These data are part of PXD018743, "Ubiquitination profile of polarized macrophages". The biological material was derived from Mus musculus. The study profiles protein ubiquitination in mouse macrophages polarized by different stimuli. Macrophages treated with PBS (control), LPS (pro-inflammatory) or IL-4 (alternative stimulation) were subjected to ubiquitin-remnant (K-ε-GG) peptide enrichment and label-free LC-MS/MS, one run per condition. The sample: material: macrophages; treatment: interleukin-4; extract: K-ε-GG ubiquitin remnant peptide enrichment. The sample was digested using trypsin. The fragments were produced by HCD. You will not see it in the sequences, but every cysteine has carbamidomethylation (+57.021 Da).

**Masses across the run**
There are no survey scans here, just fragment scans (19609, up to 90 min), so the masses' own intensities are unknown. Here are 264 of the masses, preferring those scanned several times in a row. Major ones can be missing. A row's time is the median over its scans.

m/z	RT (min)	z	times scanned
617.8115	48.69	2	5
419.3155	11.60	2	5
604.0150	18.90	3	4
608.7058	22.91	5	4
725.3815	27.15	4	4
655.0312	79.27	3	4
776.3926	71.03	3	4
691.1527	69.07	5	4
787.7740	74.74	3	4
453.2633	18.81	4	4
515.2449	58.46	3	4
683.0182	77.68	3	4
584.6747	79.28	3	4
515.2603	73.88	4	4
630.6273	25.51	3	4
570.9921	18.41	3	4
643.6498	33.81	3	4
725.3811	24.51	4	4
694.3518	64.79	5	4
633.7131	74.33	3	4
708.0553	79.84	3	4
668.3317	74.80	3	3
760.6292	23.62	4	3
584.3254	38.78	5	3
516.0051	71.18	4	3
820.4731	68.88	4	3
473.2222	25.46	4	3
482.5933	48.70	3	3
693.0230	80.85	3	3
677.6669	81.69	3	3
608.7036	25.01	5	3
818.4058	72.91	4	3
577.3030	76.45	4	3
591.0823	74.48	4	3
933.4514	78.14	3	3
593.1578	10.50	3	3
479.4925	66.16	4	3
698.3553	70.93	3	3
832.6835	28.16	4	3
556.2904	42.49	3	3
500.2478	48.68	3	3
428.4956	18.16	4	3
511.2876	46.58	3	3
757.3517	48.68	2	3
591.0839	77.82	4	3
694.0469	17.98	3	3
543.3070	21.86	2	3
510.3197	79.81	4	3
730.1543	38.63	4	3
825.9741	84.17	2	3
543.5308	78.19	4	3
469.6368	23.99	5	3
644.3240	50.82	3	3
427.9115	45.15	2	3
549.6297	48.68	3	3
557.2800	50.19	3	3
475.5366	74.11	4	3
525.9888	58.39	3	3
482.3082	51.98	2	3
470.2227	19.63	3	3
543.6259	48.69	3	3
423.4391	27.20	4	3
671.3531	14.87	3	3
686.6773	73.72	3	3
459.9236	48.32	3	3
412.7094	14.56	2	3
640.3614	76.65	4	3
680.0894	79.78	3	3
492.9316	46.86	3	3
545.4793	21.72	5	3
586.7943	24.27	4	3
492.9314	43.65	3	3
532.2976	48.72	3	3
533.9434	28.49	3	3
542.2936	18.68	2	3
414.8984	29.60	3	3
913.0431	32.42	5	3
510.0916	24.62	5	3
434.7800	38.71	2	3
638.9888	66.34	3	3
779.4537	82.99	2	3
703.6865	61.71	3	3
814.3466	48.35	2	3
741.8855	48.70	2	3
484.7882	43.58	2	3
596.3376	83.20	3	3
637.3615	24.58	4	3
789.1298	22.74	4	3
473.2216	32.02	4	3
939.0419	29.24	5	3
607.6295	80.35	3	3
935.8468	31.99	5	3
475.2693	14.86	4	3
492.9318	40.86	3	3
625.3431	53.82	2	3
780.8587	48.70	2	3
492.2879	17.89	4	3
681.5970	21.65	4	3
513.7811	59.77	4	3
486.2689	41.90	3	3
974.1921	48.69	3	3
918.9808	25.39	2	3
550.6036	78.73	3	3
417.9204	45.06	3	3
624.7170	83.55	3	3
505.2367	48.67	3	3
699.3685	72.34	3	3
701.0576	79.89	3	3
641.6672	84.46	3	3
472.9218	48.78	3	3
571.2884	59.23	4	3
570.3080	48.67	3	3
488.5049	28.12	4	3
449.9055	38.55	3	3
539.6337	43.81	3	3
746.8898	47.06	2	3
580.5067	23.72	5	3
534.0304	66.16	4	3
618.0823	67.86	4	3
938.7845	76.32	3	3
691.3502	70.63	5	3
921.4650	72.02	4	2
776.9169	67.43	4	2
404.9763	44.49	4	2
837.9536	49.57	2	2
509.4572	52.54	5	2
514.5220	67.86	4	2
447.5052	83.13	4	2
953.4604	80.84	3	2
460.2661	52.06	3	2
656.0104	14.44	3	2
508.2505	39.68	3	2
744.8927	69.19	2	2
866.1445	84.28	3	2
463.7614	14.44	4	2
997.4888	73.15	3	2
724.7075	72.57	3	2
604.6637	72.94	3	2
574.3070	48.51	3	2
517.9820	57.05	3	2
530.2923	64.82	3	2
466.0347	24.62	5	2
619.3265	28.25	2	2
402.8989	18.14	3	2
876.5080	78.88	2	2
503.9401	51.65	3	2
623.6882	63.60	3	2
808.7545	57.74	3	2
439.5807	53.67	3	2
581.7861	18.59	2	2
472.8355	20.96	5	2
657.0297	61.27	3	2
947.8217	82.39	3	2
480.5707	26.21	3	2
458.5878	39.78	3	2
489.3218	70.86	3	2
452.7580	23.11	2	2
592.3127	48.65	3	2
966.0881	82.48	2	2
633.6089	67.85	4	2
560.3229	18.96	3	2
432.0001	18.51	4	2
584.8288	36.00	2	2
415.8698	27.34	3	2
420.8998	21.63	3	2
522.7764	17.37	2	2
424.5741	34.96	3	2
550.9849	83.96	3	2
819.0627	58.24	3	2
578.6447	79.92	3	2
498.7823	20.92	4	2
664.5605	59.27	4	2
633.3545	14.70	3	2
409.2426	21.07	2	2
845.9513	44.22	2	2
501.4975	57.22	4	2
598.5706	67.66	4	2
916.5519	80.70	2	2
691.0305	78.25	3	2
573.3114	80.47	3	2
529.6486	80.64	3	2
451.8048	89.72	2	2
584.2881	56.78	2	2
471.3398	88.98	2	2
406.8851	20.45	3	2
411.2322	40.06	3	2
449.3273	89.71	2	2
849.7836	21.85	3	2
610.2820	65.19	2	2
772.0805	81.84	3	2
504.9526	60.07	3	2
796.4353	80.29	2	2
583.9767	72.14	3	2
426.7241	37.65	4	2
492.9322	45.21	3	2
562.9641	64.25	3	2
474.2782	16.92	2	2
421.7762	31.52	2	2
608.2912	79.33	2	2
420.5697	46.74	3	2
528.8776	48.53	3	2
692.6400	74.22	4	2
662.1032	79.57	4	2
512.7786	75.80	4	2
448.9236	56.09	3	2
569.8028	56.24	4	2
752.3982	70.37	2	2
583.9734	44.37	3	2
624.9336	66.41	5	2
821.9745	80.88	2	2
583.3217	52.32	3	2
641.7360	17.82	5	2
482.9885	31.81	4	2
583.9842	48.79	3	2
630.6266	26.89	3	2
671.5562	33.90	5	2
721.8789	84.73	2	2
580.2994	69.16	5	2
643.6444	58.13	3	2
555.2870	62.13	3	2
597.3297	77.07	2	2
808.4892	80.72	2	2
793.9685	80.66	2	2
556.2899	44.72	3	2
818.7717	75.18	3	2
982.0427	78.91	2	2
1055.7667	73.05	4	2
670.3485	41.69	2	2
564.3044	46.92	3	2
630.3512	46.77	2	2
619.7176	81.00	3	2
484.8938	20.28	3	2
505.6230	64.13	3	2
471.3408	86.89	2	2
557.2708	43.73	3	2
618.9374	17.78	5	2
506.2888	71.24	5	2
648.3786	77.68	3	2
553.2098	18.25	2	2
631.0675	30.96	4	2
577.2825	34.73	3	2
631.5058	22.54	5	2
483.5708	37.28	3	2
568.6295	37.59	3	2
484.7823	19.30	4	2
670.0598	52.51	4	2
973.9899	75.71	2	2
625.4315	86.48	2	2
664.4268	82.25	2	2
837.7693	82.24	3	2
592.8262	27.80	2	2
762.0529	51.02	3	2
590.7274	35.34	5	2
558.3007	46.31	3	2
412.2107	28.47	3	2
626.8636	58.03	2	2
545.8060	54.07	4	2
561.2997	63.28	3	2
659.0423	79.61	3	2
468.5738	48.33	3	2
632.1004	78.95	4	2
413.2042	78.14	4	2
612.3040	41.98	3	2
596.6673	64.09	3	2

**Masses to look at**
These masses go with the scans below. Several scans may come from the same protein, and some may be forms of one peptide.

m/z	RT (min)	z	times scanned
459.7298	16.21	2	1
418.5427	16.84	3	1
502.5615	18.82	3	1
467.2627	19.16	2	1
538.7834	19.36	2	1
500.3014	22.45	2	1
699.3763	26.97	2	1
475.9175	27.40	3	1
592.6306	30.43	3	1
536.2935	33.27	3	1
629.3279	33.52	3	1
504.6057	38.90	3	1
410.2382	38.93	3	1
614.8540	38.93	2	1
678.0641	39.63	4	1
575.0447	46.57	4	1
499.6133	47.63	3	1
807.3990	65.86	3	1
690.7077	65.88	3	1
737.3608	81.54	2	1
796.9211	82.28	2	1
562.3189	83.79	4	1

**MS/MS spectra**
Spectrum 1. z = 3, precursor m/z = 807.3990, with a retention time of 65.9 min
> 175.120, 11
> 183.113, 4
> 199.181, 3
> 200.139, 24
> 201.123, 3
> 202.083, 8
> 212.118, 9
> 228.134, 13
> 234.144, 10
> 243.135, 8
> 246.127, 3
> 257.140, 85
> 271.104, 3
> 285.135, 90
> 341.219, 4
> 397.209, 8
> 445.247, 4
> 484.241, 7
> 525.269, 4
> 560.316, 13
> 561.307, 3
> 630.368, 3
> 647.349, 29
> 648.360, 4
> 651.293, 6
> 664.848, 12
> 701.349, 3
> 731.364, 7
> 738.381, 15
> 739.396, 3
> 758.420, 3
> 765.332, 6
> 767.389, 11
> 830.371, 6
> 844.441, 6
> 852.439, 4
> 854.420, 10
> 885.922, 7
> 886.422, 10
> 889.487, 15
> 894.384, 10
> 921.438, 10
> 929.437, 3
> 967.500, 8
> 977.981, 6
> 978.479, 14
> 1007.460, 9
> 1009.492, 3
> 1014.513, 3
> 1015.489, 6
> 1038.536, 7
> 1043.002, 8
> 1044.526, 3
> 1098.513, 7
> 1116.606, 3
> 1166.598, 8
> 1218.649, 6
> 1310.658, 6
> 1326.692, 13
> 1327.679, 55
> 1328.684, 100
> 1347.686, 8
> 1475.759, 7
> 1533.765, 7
Match: SGGSSGGNLGLWEDTLK[+114.0429]SGGSLAR
Probability correct: 90%
Source protein: GRB10-interacting GYF protein 1 (Gigyf1, Q99MR1)
Fragment annotation: 175.120 = y1 +R | 560.316 = y6 | 647.349 = y7 +S | 889.487 = y8 +K[+114.0429] | 445.247 = y8^2 | 1218.649 = y11 +DTL | 1347.686 = y12 +E | 1533.765 = y13 +W | 767.389 = y13^2 | 852.439 = y15^2 +GL | 202.083 = b3 +SGG | 1014.513 = y19-17^2 | 271.104 = b4-18

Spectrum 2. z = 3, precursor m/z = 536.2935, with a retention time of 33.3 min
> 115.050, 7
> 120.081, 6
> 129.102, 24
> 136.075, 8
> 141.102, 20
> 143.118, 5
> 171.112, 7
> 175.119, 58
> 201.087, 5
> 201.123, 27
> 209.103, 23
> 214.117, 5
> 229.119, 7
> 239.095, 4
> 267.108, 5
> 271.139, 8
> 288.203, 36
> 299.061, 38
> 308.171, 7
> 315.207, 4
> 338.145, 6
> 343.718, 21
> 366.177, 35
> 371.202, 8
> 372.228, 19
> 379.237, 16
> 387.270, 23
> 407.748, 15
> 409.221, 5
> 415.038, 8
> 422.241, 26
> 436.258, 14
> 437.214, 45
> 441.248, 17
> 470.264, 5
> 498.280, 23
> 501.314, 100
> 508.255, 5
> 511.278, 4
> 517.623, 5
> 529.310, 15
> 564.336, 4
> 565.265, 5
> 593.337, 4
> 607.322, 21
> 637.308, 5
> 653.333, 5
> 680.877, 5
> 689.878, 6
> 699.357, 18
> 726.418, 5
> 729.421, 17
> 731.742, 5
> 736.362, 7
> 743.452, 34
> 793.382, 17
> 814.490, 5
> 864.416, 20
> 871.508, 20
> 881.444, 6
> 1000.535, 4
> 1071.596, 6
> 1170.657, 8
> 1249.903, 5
Match: VEHAVAEGAK[+114.0429]NVLR
Probability correct: 99%
Source protein: Serine/threonine-protein kinase N1 (Pkn1, P70268)
Fragment annotation: 175.119 = y1 +R | 288.203 = y2 +L | 387.270 = y3 +V | 501.314 = y4 +N | 743.452 = y5 +K[+114.0429] | 372.228 = y5^2 | 814.490 = y6 +A | 407.748 = y6^2 | 871.508 = y7 +G | 436.258 = y7^2 | 1071.596 = y9 +AE | 1170.657 = y10 +V | 689.878 = y12^2 +HA | 229.119 = b2 +VE | 366.177 = b3 +H | 437.214 = b4 +A | 607.322 = b6 +VA | 736.362 = b7 +E | 793.382 = b8 +G | 864.416 = b9 +A | 726.418 = y5-17 | 680.877 = y12-18^2 | 201.123 = a2 | 409.221 = a4 | 143.118 = internal AV-28 | 171.112 = internal AV | 201.087 = internal AE | 209.103 = internal HA | 214.117 = internal NV | 267.108 = internal EH | 308.171 = internal HAV | 338.145 = internal EHA | 371.202 = internal GAK[+114.0429]

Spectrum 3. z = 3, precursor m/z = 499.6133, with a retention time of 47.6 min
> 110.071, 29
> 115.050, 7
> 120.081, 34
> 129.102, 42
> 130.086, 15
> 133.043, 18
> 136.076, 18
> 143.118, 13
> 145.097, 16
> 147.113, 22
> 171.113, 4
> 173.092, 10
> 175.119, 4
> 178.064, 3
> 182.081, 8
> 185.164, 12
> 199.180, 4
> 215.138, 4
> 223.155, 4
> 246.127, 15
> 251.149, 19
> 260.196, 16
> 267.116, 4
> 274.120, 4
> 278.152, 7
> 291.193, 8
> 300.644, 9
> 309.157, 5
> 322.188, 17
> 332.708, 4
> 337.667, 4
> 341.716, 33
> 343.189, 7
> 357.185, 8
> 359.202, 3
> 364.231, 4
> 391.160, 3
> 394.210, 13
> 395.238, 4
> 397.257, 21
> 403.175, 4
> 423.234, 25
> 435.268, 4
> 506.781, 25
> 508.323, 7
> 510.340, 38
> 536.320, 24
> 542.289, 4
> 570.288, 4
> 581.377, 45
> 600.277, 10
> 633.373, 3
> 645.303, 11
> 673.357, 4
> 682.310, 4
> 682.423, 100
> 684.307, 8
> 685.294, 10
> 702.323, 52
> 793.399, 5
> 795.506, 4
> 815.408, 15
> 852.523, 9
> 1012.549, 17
Match: CK[+114.0429]ELGITALHIK
Probability correct: 99%
Source protein: Small ribosomal subunit protein uS11 (Rps14, P62264)
Fragment annotation: 147.113 = y1 +K | 260.196 = y2 +I | 397.257 = y3 +H | 510.340 = y4 +L | 581.377 = y5 +A | 291.193 = y5^2 | 682.423 = y6 +T | 341.716 = y6^2 | 795.506 = y7 +I | 852.523 = y8 +G | 403.175 = b2 +CK[+114.0429] | 645.303 = b4 +EL | 702.323 = b5 +G | 815.408 = b6 +I | 129.102 = y1-18 | 130.086 = y1-17 | 332.708 = y6-18^2 | 684.307 = b5-18 | 685.294 = b5-17 | 133.043 = a1 | 143.118 = internal LG-28 | 145.097 = internal TA-28 | 171.113 = internal LG | 173.092 = internal TA | 215.138 = internal IT | 223.155 = internal LH-28 | 251.149 = internal LH | 322.188 = internal ALH | 364.231 = internal LHI | 423.234 = internal TALH | 435.268 = internal ALHI | 542.289 = internal K[+114.0429]ELG | 110.071 = immonium H

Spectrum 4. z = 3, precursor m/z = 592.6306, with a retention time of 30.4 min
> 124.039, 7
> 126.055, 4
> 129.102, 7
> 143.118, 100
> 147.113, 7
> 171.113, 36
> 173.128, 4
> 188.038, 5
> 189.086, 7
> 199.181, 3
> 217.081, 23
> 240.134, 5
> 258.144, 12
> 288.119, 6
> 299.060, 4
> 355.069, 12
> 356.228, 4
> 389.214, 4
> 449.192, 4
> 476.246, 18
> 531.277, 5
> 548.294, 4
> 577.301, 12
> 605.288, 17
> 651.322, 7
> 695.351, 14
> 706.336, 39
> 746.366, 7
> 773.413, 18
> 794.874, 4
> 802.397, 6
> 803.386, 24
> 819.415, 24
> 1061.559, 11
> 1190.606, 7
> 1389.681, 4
Match: AVSEAQEK[+114.0429]LTESNQK
Probability correct: 99%
Source protein: Serine/threonine-protein kinase N1 (Pkn1, P70268)
Fragment annotation: 147.113 = y1 +K | 389.214 = y3 +NQ | 476.246 = y4 +S | 605.288 = y5 +E | 706.336 = y6 +T | 819.415 = y7 +L | 1061.559 = y8 +K[+114.0429] | 531.277 = y8^2 | 1190.606 = y9 +E | 695.351 = y11^2 +AQ | 803.386 = y13^2 +SE | 171.113 = b2 +AV | 258.144 = b3 +S | 129.102 = y1-18 | 802.397 = y7-17 | 651.322 = y10-17^2 | 794.874 = y13-17^2 | 240.134 = b3-18 | 577.301 = b10-18^2 | 143.118 = a2 | 189.086 = internal SE-28 | 217.081 = internal SE | 288.119 = internal SEA | 356.228 = internal K[+114.0429]L

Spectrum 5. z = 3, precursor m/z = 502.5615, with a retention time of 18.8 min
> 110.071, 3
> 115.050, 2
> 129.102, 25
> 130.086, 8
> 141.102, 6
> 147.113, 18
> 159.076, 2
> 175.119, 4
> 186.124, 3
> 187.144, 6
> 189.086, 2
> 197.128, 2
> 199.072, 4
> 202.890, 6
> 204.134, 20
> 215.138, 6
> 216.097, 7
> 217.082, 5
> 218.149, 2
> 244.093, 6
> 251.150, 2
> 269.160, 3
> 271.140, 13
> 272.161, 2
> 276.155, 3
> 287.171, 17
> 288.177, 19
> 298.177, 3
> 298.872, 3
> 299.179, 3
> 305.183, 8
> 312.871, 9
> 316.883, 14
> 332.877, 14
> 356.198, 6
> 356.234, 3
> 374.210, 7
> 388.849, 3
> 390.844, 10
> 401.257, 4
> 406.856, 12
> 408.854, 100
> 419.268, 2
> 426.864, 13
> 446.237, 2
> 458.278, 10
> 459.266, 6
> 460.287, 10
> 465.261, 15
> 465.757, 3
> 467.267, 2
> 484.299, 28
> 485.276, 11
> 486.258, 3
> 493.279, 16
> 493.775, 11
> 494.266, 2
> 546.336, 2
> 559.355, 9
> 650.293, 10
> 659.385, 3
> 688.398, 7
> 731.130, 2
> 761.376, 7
Match: NEGEGDSEEVK[+114.0429]AK
Probability correct: 90%
Source protein: CAAX prenyl protease 1 homolog (Zmpste24, Q80W54)
Fragment annotation: 147.113 = y1 +K | 218.149 = y2 +A | 460.287 = y3 +K[+114.0429] | 559.355 = y4 +V | 688.398 = y5 +E | 244.093 = b2 +NE | 129.102 = y1-18 | 130.086 = y1-17 | 216.097 = a2

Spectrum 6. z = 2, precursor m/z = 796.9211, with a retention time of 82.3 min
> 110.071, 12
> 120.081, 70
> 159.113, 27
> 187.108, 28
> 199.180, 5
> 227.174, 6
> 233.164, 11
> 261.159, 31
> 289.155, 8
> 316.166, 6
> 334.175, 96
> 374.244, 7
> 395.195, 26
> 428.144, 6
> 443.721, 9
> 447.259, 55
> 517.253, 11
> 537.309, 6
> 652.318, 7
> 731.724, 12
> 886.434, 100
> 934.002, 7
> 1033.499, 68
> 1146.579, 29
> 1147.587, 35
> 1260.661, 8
Match: SVFLIFPHFCLGR
Probability correct: 99%
Source protein: Phospholipid-transporting ATPase ABCA1 (Abca1, P41233)
Fragment annotation: 652.318 = y5 | 395.195 = y6^2 +H | 886.434 = y7 +P | 443.721 = y7^2 | 1033.499 = y8 +F | 517.253 = y8^2 | 1146.579 = y9 +I | 187.108 = b2 +SV | 334.175 = b3 +F | 447.259 = b4 +L | 316.166 = b3-18 | 159.113 = a2 | 199.180 = internal LI-28 | 227.174 = internal LI | 233.164 = internal FL-28 | 261.159 = internal FL | 374.244 = internal FLI | 110.071 = immonium H | 120.081 = immonium F | 1147.587 = y9 13C

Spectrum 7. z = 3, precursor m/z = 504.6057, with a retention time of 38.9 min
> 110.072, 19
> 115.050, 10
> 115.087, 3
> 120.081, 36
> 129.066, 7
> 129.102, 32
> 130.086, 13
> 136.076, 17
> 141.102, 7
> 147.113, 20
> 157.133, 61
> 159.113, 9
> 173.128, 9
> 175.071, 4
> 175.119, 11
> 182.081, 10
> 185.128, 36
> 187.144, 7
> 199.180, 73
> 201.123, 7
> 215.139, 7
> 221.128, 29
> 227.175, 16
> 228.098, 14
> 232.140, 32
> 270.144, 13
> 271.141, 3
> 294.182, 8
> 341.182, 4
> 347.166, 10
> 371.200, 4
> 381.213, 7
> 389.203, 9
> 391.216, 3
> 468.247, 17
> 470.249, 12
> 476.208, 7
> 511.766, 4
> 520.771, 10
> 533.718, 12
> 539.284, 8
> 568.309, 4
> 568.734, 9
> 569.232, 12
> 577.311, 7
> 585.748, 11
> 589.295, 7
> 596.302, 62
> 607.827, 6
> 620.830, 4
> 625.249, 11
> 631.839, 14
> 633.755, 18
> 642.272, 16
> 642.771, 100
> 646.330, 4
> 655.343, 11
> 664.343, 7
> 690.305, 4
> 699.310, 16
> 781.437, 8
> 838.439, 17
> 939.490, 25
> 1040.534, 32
Match: LASSLTTK[+114.0429]GASSFK
Probability correct: 99%
Source protein: Cytochrome b-c1 complex subunit 2, mitochondrial (Uqcrc2, Q9DB77)
Fragment annotation: 147.113 = y1 +K | 294.182 = y2 +F | 381.213 = y3 +S | 468.247 = y4 +S | 539.284 = y5 +A | 270.144 = y5^2 | 596.302 = y6 +G | 838.439 = y7 +K[+114.0429] | 939.490 = y8 +T | 470.249 = y8^2 | 1040.534 = y9 +T | 520.771 = y9^2 | 577.311 = y10^2 +L | 620.830 = y11^2 +S | 664.343 = y12^2 +S | 185.128 = b2 +LA | 129.102 = y1-18 | 130.086 = y1-17 | 511.766 = y9-18^2 | 568.309 = y10-18^2 | 655.343 = y12-18^2 | 341.182 = b4-18 | 157.133 = a2 | 129.066 = internal GA | 173.128 = internal SL-28 | 175.071 = internal SS | 187.144 = internal LT-28 | 201.123 = internal SL | 215.139 = internal LT | 389.203 = internal SSLT | 120.081 = immonium F

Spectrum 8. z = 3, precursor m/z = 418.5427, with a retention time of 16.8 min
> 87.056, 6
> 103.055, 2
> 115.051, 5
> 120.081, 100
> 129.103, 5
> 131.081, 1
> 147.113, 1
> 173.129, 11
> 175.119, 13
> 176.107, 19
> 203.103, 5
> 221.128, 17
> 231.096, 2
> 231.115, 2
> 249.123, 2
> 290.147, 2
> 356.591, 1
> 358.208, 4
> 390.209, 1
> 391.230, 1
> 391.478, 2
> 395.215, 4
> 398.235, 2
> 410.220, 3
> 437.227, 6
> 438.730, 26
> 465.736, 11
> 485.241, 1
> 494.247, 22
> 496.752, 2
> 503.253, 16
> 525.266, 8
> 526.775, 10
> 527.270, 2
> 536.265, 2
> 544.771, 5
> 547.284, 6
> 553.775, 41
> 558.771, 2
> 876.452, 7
Match: FTESK[+114.0429]EKDR
Probability correct: 98%
Source protein: Squalene synthase (Fdft1, P53798)
Fragment annotation: 175.119 = y1 +R | 290.147 = y2 +D | 547.284 = y4 +EK | 395.215 = y5^2 +K[+114.0429] | 876.452 = y6 +S | 438.730 = y6^2 | 503.253 = y7^2 +E | 553.775 = y8^2 +T | 249.123 = b2 +FT | 494.247 = y7-18^2 | 544.771 = y8-18^2 | 231.115 = b2-18 | 221.128 = a2 | 203.103 = internal TE-28 | 231.096 = internal TE | 120.081 = immonium F

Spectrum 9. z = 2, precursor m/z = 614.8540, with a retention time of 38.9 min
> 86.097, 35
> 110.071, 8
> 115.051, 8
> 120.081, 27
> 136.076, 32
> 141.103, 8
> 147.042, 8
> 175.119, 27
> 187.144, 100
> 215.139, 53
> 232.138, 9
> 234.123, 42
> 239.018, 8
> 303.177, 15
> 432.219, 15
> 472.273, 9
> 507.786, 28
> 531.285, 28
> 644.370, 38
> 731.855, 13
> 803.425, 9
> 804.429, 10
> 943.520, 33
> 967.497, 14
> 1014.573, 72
Match: TLAGK[+114.0429]LVEQR
Probability correct: 99%
Source protein: Elongator complex protein 1 (Elp1, Q7TT37)
Fragment annotation: 175.119 = y1 +R | 303.177 = y2 +Q | 432.219 = y3 +E | 531.285 = y4 +V | 644.370 = y5 +L | 943.520 = y7 +GK[+114.0429] | 472.273 = y7^2 | 1014.573 = y8 +A | 507.786 = y8^2 | 215.139 = b2 +TL | 187.144 = a2 | 86.097 = immonium L/I

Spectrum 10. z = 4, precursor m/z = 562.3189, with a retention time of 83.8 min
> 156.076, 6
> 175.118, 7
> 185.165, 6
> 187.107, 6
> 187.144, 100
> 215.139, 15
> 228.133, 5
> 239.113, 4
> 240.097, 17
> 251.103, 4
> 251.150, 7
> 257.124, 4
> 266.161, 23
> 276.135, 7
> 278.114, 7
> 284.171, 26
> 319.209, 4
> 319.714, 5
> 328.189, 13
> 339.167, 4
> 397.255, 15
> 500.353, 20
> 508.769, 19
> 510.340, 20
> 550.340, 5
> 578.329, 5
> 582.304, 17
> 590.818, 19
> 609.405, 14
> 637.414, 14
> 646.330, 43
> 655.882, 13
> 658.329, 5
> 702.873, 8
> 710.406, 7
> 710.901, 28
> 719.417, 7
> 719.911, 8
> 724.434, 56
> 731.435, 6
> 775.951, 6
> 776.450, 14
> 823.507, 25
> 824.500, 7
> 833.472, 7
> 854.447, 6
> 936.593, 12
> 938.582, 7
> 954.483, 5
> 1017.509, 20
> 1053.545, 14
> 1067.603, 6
Match: none found

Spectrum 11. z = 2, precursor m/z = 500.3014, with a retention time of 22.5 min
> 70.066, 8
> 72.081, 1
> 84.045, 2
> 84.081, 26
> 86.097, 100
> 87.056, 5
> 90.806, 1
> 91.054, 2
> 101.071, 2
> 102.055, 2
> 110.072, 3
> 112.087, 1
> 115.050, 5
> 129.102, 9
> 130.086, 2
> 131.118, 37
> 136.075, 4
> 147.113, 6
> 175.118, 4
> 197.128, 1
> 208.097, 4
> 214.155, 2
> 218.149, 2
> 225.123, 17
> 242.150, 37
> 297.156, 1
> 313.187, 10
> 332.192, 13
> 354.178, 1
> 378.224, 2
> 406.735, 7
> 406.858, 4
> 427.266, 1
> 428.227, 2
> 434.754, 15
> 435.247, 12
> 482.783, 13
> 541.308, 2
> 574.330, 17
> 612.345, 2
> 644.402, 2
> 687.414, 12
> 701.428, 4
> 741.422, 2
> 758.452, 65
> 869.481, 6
Match: LQALK[+114.0429]NAK
Probability correct: 99%
Source protein: CAAX prenyl protease 1 homolog (Zmpste24, Q80W54)
Fragment annotation: 147.113 = y1 +K | 218.149 = y2 +A | 332.192 = y3 +N | 574.330 = y4 +K[+114.0429] | 687.414 = y5 +L | 758.452 = y6 +A | 242.150 = b2 +LQ | 313.187 = b3 +A | 129.102 = y1-18 | 130.086 = y1-17 | 741.422 = y6-17 | 869.481 = y7-17 | 435.247 = y7-17^2 | 225.123 = b2-17 | 214.155 = a2 | 427.266 = internal ALK[+114.0429] | 428.227 = internal K[+114.0429]NA | 541.308 = internal ALK[+114.0429]N | 84.045 = immonium Q-17 | 84.081 = immonium K-17 | 86.097 = immonium L/I | 87.056 = immonium N | 101.071 = immonium Q

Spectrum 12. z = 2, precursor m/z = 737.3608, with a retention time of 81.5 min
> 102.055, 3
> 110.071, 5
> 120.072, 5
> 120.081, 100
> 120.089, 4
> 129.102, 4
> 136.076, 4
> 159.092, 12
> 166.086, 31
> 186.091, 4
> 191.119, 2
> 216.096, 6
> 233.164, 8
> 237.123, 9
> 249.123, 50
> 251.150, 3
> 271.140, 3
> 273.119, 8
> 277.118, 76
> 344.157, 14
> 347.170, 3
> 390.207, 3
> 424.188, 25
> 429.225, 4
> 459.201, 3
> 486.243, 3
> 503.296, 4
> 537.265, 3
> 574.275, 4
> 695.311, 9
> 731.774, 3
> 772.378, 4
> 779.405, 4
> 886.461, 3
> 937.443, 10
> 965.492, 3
Match: not identified

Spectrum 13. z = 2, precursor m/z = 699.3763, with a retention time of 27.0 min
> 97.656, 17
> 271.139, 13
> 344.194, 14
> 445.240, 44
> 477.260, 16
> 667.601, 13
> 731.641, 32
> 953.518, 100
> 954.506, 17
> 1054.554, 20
Match: TK[+114.0429]TPGPGAQSALR
Probability correct: 60%
Next best: something unlisted - 40%
Source protein: Small ribosomal subunit protein uS11 (Rps14, P62264), if the peptide is right
Fragment annotation: 953.518 = y10 | 477.260 = y10^2 | 1054.554 = y11 +T | 344.194 = b2 +TK[+114.0429] | 445.240 = b3 +T

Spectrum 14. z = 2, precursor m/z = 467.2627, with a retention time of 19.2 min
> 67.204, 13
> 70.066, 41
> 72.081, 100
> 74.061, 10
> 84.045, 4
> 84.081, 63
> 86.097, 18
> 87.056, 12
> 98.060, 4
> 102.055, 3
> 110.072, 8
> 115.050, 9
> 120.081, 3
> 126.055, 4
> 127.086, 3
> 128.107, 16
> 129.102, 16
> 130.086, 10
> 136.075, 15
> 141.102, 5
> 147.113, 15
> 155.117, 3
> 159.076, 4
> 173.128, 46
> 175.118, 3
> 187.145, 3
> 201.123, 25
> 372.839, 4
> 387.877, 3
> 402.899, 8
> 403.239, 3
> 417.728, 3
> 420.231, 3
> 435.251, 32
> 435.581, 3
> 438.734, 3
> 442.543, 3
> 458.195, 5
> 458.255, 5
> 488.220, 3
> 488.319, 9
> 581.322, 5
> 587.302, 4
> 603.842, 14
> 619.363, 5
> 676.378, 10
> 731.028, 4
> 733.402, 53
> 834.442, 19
Match: VTGGMK[+114.0429]VK
Probability correct: 99%
Source protein: Small ribosomal subunit protein uS11 (Rps14, P62264)
Fragment annotation: 147.113 = y1 +K | 488.319 = y3 +K[+114.0429]V | 619.363 = y4 +M | 676.378 = y5 +G | 733.402 = y6 +G | 834.442 = y7 +T | 417.728 = y7^2 | 201.123 = b2 +VT | 129.102 = y1-18 | 130.086 = y1-17 | 173.128 = a2 | 458.255 = parent-18^2 | 87.056 = internal GG-28 | 115.050 = internal GG | 159.076 = internal TG | 72.081 = immonium V | 74.061 = immonium T | 84.081 = immonium K-17

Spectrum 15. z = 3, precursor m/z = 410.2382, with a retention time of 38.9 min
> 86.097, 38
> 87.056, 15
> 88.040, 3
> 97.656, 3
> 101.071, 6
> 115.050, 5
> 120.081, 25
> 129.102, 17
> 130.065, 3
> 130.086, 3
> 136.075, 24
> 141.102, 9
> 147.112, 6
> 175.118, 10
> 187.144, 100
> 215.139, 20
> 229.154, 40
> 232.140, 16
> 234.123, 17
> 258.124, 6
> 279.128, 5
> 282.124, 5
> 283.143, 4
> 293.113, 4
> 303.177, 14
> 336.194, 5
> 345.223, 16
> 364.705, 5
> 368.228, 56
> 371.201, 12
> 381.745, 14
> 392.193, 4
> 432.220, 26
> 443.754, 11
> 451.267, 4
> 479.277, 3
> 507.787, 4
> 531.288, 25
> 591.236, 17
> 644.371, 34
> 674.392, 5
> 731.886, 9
Same neutral mass as scan 9, at another charge and at about the same time. Shared peaks include that scan's b2, y1, y2, y3, y4, y5 and y8^2.
Match: TLAGK[+114.0429]LVEQR
Probability correct: 99%
Source protein: Elongator complex protein 1 (Elp1, Q7TT37)
Fragment annotation: 175.118 = y1 +R | 303.177 = y2 +Q | 432.220 = y3 +E | 531.288 = y4 +V | 644.371 = y5 +L | 443.754 = y6^2 +K[+114.0429] | 507.787 = y8^2 +AG | 215.139 = b2 +TL | 187.144 = a2 | 371.201 = internal AGK[+114.0429] | 86.097 = immonium L/I | 101.071 = immonium Q

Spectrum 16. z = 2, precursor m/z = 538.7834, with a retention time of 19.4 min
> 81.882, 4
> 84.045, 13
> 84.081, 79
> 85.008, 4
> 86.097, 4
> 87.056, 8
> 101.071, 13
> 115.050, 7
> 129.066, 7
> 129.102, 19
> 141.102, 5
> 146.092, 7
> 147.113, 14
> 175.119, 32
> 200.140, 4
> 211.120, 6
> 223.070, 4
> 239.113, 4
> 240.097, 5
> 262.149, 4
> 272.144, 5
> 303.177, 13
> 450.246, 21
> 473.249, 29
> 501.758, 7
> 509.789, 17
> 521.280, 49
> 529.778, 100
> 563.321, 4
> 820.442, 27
Match: QQGK[+114.0429]AFQR
Probability correct: 99%
Source protein: Serine/threonine-protein kinase N1 (Pkn1, P70268)
Fragment annotation: 175.119 = y1 +R | 303.177 = y2 +Q | 450.246 = y3 +F | 521.280 = y4 +A | 820.442 = y6 +GK[+114.0429] | 239.113 = b2-18 | 240.097 = b2-17 | 101.071 = a1 | 529.778 = parent-18^2 | 84.045 = immonium Q-17

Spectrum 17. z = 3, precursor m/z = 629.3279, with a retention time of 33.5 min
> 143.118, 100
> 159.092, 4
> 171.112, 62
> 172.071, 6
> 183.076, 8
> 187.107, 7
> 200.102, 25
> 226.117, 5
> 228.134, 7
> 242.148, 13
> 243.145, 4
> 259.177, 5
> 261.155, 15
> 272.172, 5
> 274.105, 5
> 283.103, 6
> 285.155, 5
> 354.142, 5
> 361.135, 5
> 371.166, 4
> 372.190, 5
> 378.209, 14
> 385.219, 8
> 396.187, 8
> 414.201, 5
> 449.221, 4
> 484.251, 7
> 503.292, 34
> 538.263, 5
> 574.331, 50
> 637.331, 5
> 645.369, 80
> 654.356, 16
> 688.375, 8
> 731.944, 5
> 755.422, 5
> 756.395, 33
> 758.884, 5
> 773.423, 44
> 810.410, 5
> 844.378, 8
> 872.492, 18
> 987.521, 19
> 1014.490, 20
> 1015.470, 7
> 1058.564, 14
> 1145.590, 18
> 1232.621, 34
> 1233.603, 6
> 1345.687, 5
Match: AVAQGNLSSADVQAAK[+114.0429]NK
Probability correct: 99%
Source protein: Cytochrome b-c1 complex subunit 2, mitochondrial (Uqcrc2, Q9DB77)
Fragment annotation: 261.155 = y2 +NK | 503.292 = y3 +K[+114.0429] | 574.331 = y4 +A | 645.369 = y5 +A | 773.423 = y6 +Q | 872.492 = y7 +V | 987.521 = y8 +D | 1058.564 = y9 +A | 1145.590 = y10 +S | 1232.621 = y11 +S | 758.884 = y14^2 +GNL | 171.112 = b2 +AV | 242.148 = b3 +A | 654.356 = b7 | 1014.490 = b11 | 243.145 = y2-18 | 756.395 = y6-17 | 637.331 = b7-17 | 810.410 = b9-18 | 143.118 = a2 | 172.071 = internal GN | 200.102 = internal AQ | 228.134 = internal NL | 274.105 = internal SAD | 285.155 = internal GNL | 361.135 = internal SSAD | 371.166 = internal AQGN | 385.219 = internal AAK[+114.0429] | 414.201 = internal ADVQ

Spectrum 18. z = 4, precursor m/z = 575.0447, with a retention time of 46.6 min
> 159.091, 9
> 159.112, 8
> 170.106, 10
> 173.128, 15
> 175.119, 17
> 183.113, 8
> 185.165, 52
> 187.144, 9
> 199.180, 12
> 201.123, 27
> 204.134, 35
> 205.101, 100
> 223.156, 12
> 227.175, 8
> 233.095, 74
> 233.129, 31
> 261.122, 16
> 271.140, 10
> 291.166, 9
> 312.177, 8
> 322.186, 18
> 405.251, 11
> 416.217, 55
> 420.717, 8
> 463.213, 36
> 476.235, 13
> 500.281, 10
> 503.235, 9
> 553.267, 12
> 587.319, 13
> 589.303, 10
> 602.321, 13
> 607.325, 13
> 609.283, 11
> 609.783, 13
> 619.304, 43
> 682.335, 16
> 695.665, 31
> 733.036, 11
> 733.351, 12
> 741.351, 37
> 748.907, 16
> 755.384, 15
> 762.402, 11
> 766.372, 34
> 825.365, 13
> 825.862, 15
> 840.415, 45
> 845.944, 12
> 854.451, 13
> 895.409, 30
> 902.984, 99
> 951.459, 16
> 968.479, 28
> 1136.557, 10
Match: TMYPPPITK[+114.0429]SVQVSTHPDGK
Probability correct: 90%
Source protein: Elongator complex protein 1 (Elp1, Q7TT37)
Fragment annotation: 204.134 = y2 +GK | 416.217 = y4 +PD | 553.267 = y5 +H | 741.351 = y7 +ST | 840.415 = y8 +V | 420.717 = y8^2 | 968.479 = y9 +Q | 854.451 = y15^2 | 902.984 = y16^2 +P | 602.321 = y16^3 | 233.095 = b2 +TM | 951.459 = y9-17 | 476.235 = y9-17^2 | 1136.557 = y11-18 | 845.944 = y15-17^2 | 205.101 = a2 | 233.129 = internal YP-28 | 261.122 = internal YP | 405.251 = internal PPPI

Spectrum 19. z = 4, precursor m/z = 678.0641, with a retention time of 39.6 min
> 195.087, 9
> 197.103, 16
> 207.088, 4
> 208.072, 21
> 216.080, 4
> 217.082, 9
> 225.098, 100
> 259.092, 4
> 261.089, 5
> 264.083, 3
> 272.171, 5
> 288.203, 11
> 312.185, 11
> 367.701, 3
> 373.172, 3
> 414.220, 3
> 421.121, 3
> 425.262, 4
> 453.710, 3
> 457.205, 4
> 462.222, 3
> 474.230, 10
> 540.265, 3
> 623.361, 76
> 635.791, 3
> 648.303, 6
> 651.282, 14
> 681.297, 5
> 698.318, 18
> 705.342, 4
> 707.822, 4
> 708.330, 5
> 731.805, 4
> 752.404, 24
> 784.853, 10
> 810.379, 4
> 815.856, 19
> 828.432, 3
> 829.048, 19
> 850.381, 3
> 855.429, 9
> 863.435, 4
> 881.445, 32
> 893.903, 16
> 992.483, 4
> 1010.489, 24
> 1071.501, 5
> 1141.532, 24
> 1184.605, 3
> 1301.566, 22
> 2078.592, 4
Match: SHPGSSQK[+114.0429]GVSEICMEEEPTHLR
Probability correct: 99%
Source protein: Phospholipid-transporting ATPase ABCA1 (Abca1, P41233)
Fragment annotation: 288.203 = y2 +LR | 425.262 = y3 +H | 623.361 = y5 +PT | 312.185 = y5^2 | 752.404 = y6 +E | 881.445 = y7 +E | 1010.489 = y8 +E | 1141.532 = y9 +M | 1301.566 = y10 +C | 651.282 = y10^2 | 707.822 = y11^2 +I | 815.856 = y13^2 +SE | 893.903 = y15^2 +GV | 829.048 = y21^3 | 225.098 = b2 +SH | 681.297 = b7 | 462.222 = b8^2 +K[+114.0429] | 540.265 = b10^2 +GV | 648.303 = b12^2 +SE | 784.853 = b14^2 +IC | 850.381 = b15^2 +M | 367.701 = y6-18^2 | 863.435 = y7-18 | 992.483 = y8-18 | 207.088 = b2-18 | 453.710 = b8-17^2 | 197.103 = a2 | 217.082 = internal SE | 259.092 = internal EE | 261.089 = internal ME | 373.172 = internal GVSE | 421.121 = internal CME | 457.205 = internal PGSSQ | 708.330 = y11^2 13C

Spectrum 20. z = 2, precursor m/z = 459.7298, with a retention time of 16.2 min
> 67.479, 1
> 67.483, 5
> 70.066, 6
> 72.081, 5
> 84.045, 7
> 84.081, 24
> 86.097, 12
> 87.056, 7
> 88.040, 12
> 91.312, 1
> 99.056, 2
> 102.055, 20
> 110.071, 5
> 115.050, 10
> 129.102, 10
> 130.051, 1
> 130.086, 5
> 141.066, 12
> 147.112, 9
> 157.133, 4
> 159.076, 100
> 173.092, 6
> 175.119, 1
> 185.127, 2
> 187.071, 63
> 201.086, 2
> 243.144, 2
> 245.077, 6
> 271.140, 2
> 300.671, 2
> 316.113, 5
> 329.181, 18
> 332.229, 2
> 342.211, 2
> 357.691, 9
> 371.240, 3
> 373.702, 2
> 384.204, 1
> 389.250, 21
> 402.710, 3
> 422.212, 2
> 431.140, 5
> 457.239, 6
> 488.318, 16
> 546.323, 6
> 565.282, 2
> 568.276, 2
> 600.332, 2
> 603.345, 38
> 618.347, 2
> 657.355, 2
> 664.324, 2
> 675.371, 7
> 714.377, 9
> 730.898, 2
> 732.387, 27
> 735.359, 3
Match: DAEDVK[+114.0429]K
Probability correct: 98%
Source protein: Serine/threonine-protein kinase N1 (Pkn1, P70268) (or a close relative)
Fragment annotation: 147.112 = y1 +K | 389.250 = y2 +K[+114.0429] | 488.318 = y3 +V | 603.345 = y4 +D | 732.387 = y5 +E | 187.071 = b2 +DA | 316.113 = b3 +E | 431.140 = b4 +D | 129.102 = y1-18 | 130.086 = y1-17 | 371.240 = y2-18 | 714.377 = y5-18 | 357.691 = y5-18^2 | 88.040 = a1 | 159.076 = a2 | 173.092 = internal AE-28 | 201.086 = internal AE | 245.077 = internal ED | 342.211 = internal VK[+114.0429] | 457.239 = internal DVK[+114.0429] | 72.081 = immonium V | 84.045 = immonium E-18 | 84.081 = immonium K-17 | 102.055 = immonium E

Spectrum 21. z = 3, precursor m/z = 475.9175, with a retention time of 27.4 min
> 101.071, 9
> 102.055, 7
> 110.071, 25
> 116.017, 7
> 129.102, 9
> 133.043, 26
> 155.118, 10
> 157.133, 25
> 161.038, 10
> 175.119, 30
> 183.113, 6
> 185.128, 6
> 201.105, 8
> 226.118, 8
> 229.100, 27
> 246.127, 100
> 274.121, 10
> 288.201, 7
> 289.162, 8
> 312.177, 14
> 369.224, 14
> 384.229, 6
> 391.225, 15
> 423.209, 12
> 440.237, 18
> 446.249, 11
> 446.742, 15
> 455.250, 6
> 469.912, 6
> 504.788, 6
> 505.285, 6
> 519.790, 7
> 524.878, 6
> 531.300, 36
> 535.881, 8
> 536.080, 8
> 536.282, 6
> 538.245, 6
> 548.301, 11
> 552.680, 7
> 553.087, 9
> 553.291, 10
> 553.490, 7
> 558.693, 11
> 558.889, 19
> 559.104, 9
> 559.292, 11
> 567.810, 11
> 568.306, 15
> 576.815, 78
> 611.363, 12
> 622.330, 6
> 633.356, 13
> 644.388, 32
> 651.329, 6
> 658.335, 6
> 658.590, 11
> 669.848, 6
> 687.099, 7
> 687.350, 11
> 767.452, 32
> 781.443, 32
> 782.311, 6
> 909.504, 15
Match: CLGSVQHLK[+114.0429]NR
Probability correct: 99%
Source protein: Phospholipid-transporting ATPase ABCA1 (Abca1, P41233)
Fragment annotation: 175.119 = y1 +R | 289.162 = y2 +N | 531.300 = y3 +K[+114.0429] | 644.388 = y4 +L | 781.443 = y5 +H | 391.225 = y5^2 | 909.504 = y6 +Q | 455.250 = y6^2 | 504.788 = y7^2 +V | 548.301 = y8^2 +S | 576.815 = y9^2 +G | 633.356 = y10^2 +L | 274.121 = b2 +CL | 446.742 = y6-17^2 | 567.810 = y9-18^2 | 568.306 = y9-17^2 | 133.043 = a1 | 246.127 = a2 | 469.912 = parent-18^3 | 101.071 = immonium Q | 110.071 = immonium H | 505.285 = y7^2 13C

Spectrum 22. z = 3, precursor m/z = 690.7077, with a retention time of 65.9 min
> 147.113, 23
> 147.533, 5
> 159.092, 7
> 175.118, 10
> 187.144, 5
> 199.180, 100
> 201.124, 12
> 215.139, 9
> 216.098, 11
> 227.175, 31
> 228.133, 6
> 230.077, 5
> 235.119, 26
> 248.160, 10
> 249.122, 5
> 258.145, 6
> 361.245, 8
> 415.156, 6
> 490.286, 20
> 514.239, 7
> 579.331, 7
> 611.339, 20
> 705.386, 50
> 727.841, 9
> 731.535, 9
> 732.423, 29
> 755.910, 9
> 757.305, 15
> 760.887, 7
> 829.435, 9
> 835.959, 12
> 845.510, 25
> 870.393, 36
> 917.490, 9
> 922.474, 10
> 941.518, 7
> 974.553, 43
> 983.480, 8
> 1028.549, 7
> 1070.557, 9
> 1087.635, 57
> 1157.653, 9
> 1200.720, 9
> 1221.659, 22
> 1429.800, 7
Match: ILDGGGQNDILEIK[+114.0429]ELTK
Probability correct: 99%
Source protein: Phospholipid-transporting ATPase ABCA1 (Abca1, P41233)
Fragment annotation: 147.113 = y1 +K | 248.160 = y2 +T | 361.245 = y3 +L | 490.286 = y4 +E | 732.423 = y5 +K[+114.0429] | 845.510 = y6 +I | 974.553 = y7 +E | 1087.635 = y8 +L | 1200.720 = y9 +I | 1429.800 = y11 +ND | 922.474 = y16^2 | 227.175 = b2 +IL | 870.393 = b9 | 983.480 = b10 +I | 199.180 = a2 | 187.144 = internal LT-28 | 215.139 = internal LT | 230.077 = internal ND | 415.156 = internal GQND

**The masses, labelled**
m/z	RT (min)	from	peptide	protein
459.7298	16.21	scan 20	DAEDVK[+114.0429]K	Pkn1 (or a close relative)
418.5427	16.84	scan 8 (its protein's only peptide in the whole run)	FTESK[+114.0429]EKDR	Fdft1 (rests on one peptide)
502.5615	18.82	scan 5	NEGEGDSEEVK[+114.0429]AK	Zmpste24
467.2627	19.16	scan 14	VTGGMK[+114.0429]VK	Rps14
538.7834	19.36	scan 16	QQGK[+114.0429]AFQR	Pkn1
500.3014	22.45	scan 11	LQALK[+114.0429]NAK	Zmpste24
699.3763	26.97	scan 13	TK[+114.0429]TPGPGAQSALR (uncertain)	Rps14, if the peptide is right
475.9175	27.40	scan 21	CLGSVQHLK[+114.0429]NR	Abca1
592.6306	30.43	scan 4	AVSEAQEK[+114.0429]LTESNQK	Pkn1
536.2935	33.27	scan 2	VEHAVAEGAK[+114.0429]NVLR	Pkn1
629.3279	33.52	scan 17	AVAQGNLSSADVQAAK[+114.0429]NK	Uqcrc2
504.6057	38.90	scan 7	LASSLTTK[+114.0429]GASSFK	Uqcrc2
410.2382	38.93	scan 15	TLAGK[+114.0429]LVEQR	Elp1
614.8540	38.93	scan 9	TLAGK[+114.0429]LVEQR	Elp1
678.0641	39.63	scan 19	SHPGSSQK[+114.0429]GVSEICMEEEPTHLR	Abca1
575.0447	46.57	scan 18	TMYPPPITK[+114.0429]SVQVSTHPDGK	Elp1
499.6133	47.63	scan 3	CK[+114.0429]ELGITALHIK	Rps14
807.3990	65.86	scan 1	SGGSSGGNLGLWEDTLK[+114.0429]SGGSLAR	Gigyf1
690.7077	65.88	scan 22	ILDGGGQNDILEIK[+114.0429]ELTK	Abca1
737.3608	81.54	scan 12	no label	-
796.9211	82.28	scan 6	SVFLIFPHFCLGR	Abca1
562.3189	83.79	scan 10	no label	-

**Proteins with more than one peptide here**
- Scans 2, 4, 16 and 20: 4 peptides of Serine/threonine-protein kinase N1 (Pkn1, P70268). These scans cover residues 227-240, 252-266, 500-507 and 868-874 of its 946 residues. 1 of the peptides could also come from a close relative.
- Scans 3 and 14: 2 peptides of Small ribosomal subunit protein uS11 (Rps14, P62264). These scans cover residues 56-63 and 85-96 of its 151 residues. Scan 13 may belong here too.
- Scans 5 and 11: 2 peptides of CAAX prenyl protease 1 homolog (Zmpste24, Q80W54). These scans cover residues 304-316 and 466-473 of its 475 residues.
- Scans 6, 19, 21 and 22: 4 peptides of Phospholipid-transporting ATPase ABCA1 (Abca1, P41233). These scans cover residues 874-896, 1805-1817, 1902-1919 and 2124-2134 of its 2261 residues.
- Scans 7 and 17: 2 peptides of Cytochrome b-c1 complex subunit 2, mitochondrial (Uqcrc2, Q9DB77). These scans cover residues 85-98 and 360-377 of its 453 residues.
- Scans 9, 15 and 18: 2 peptides of Elongator complex protein 1 (Elp1, Q7TT37). These scans cover residues 796-815 and 1052-1061 of its 1333 residues.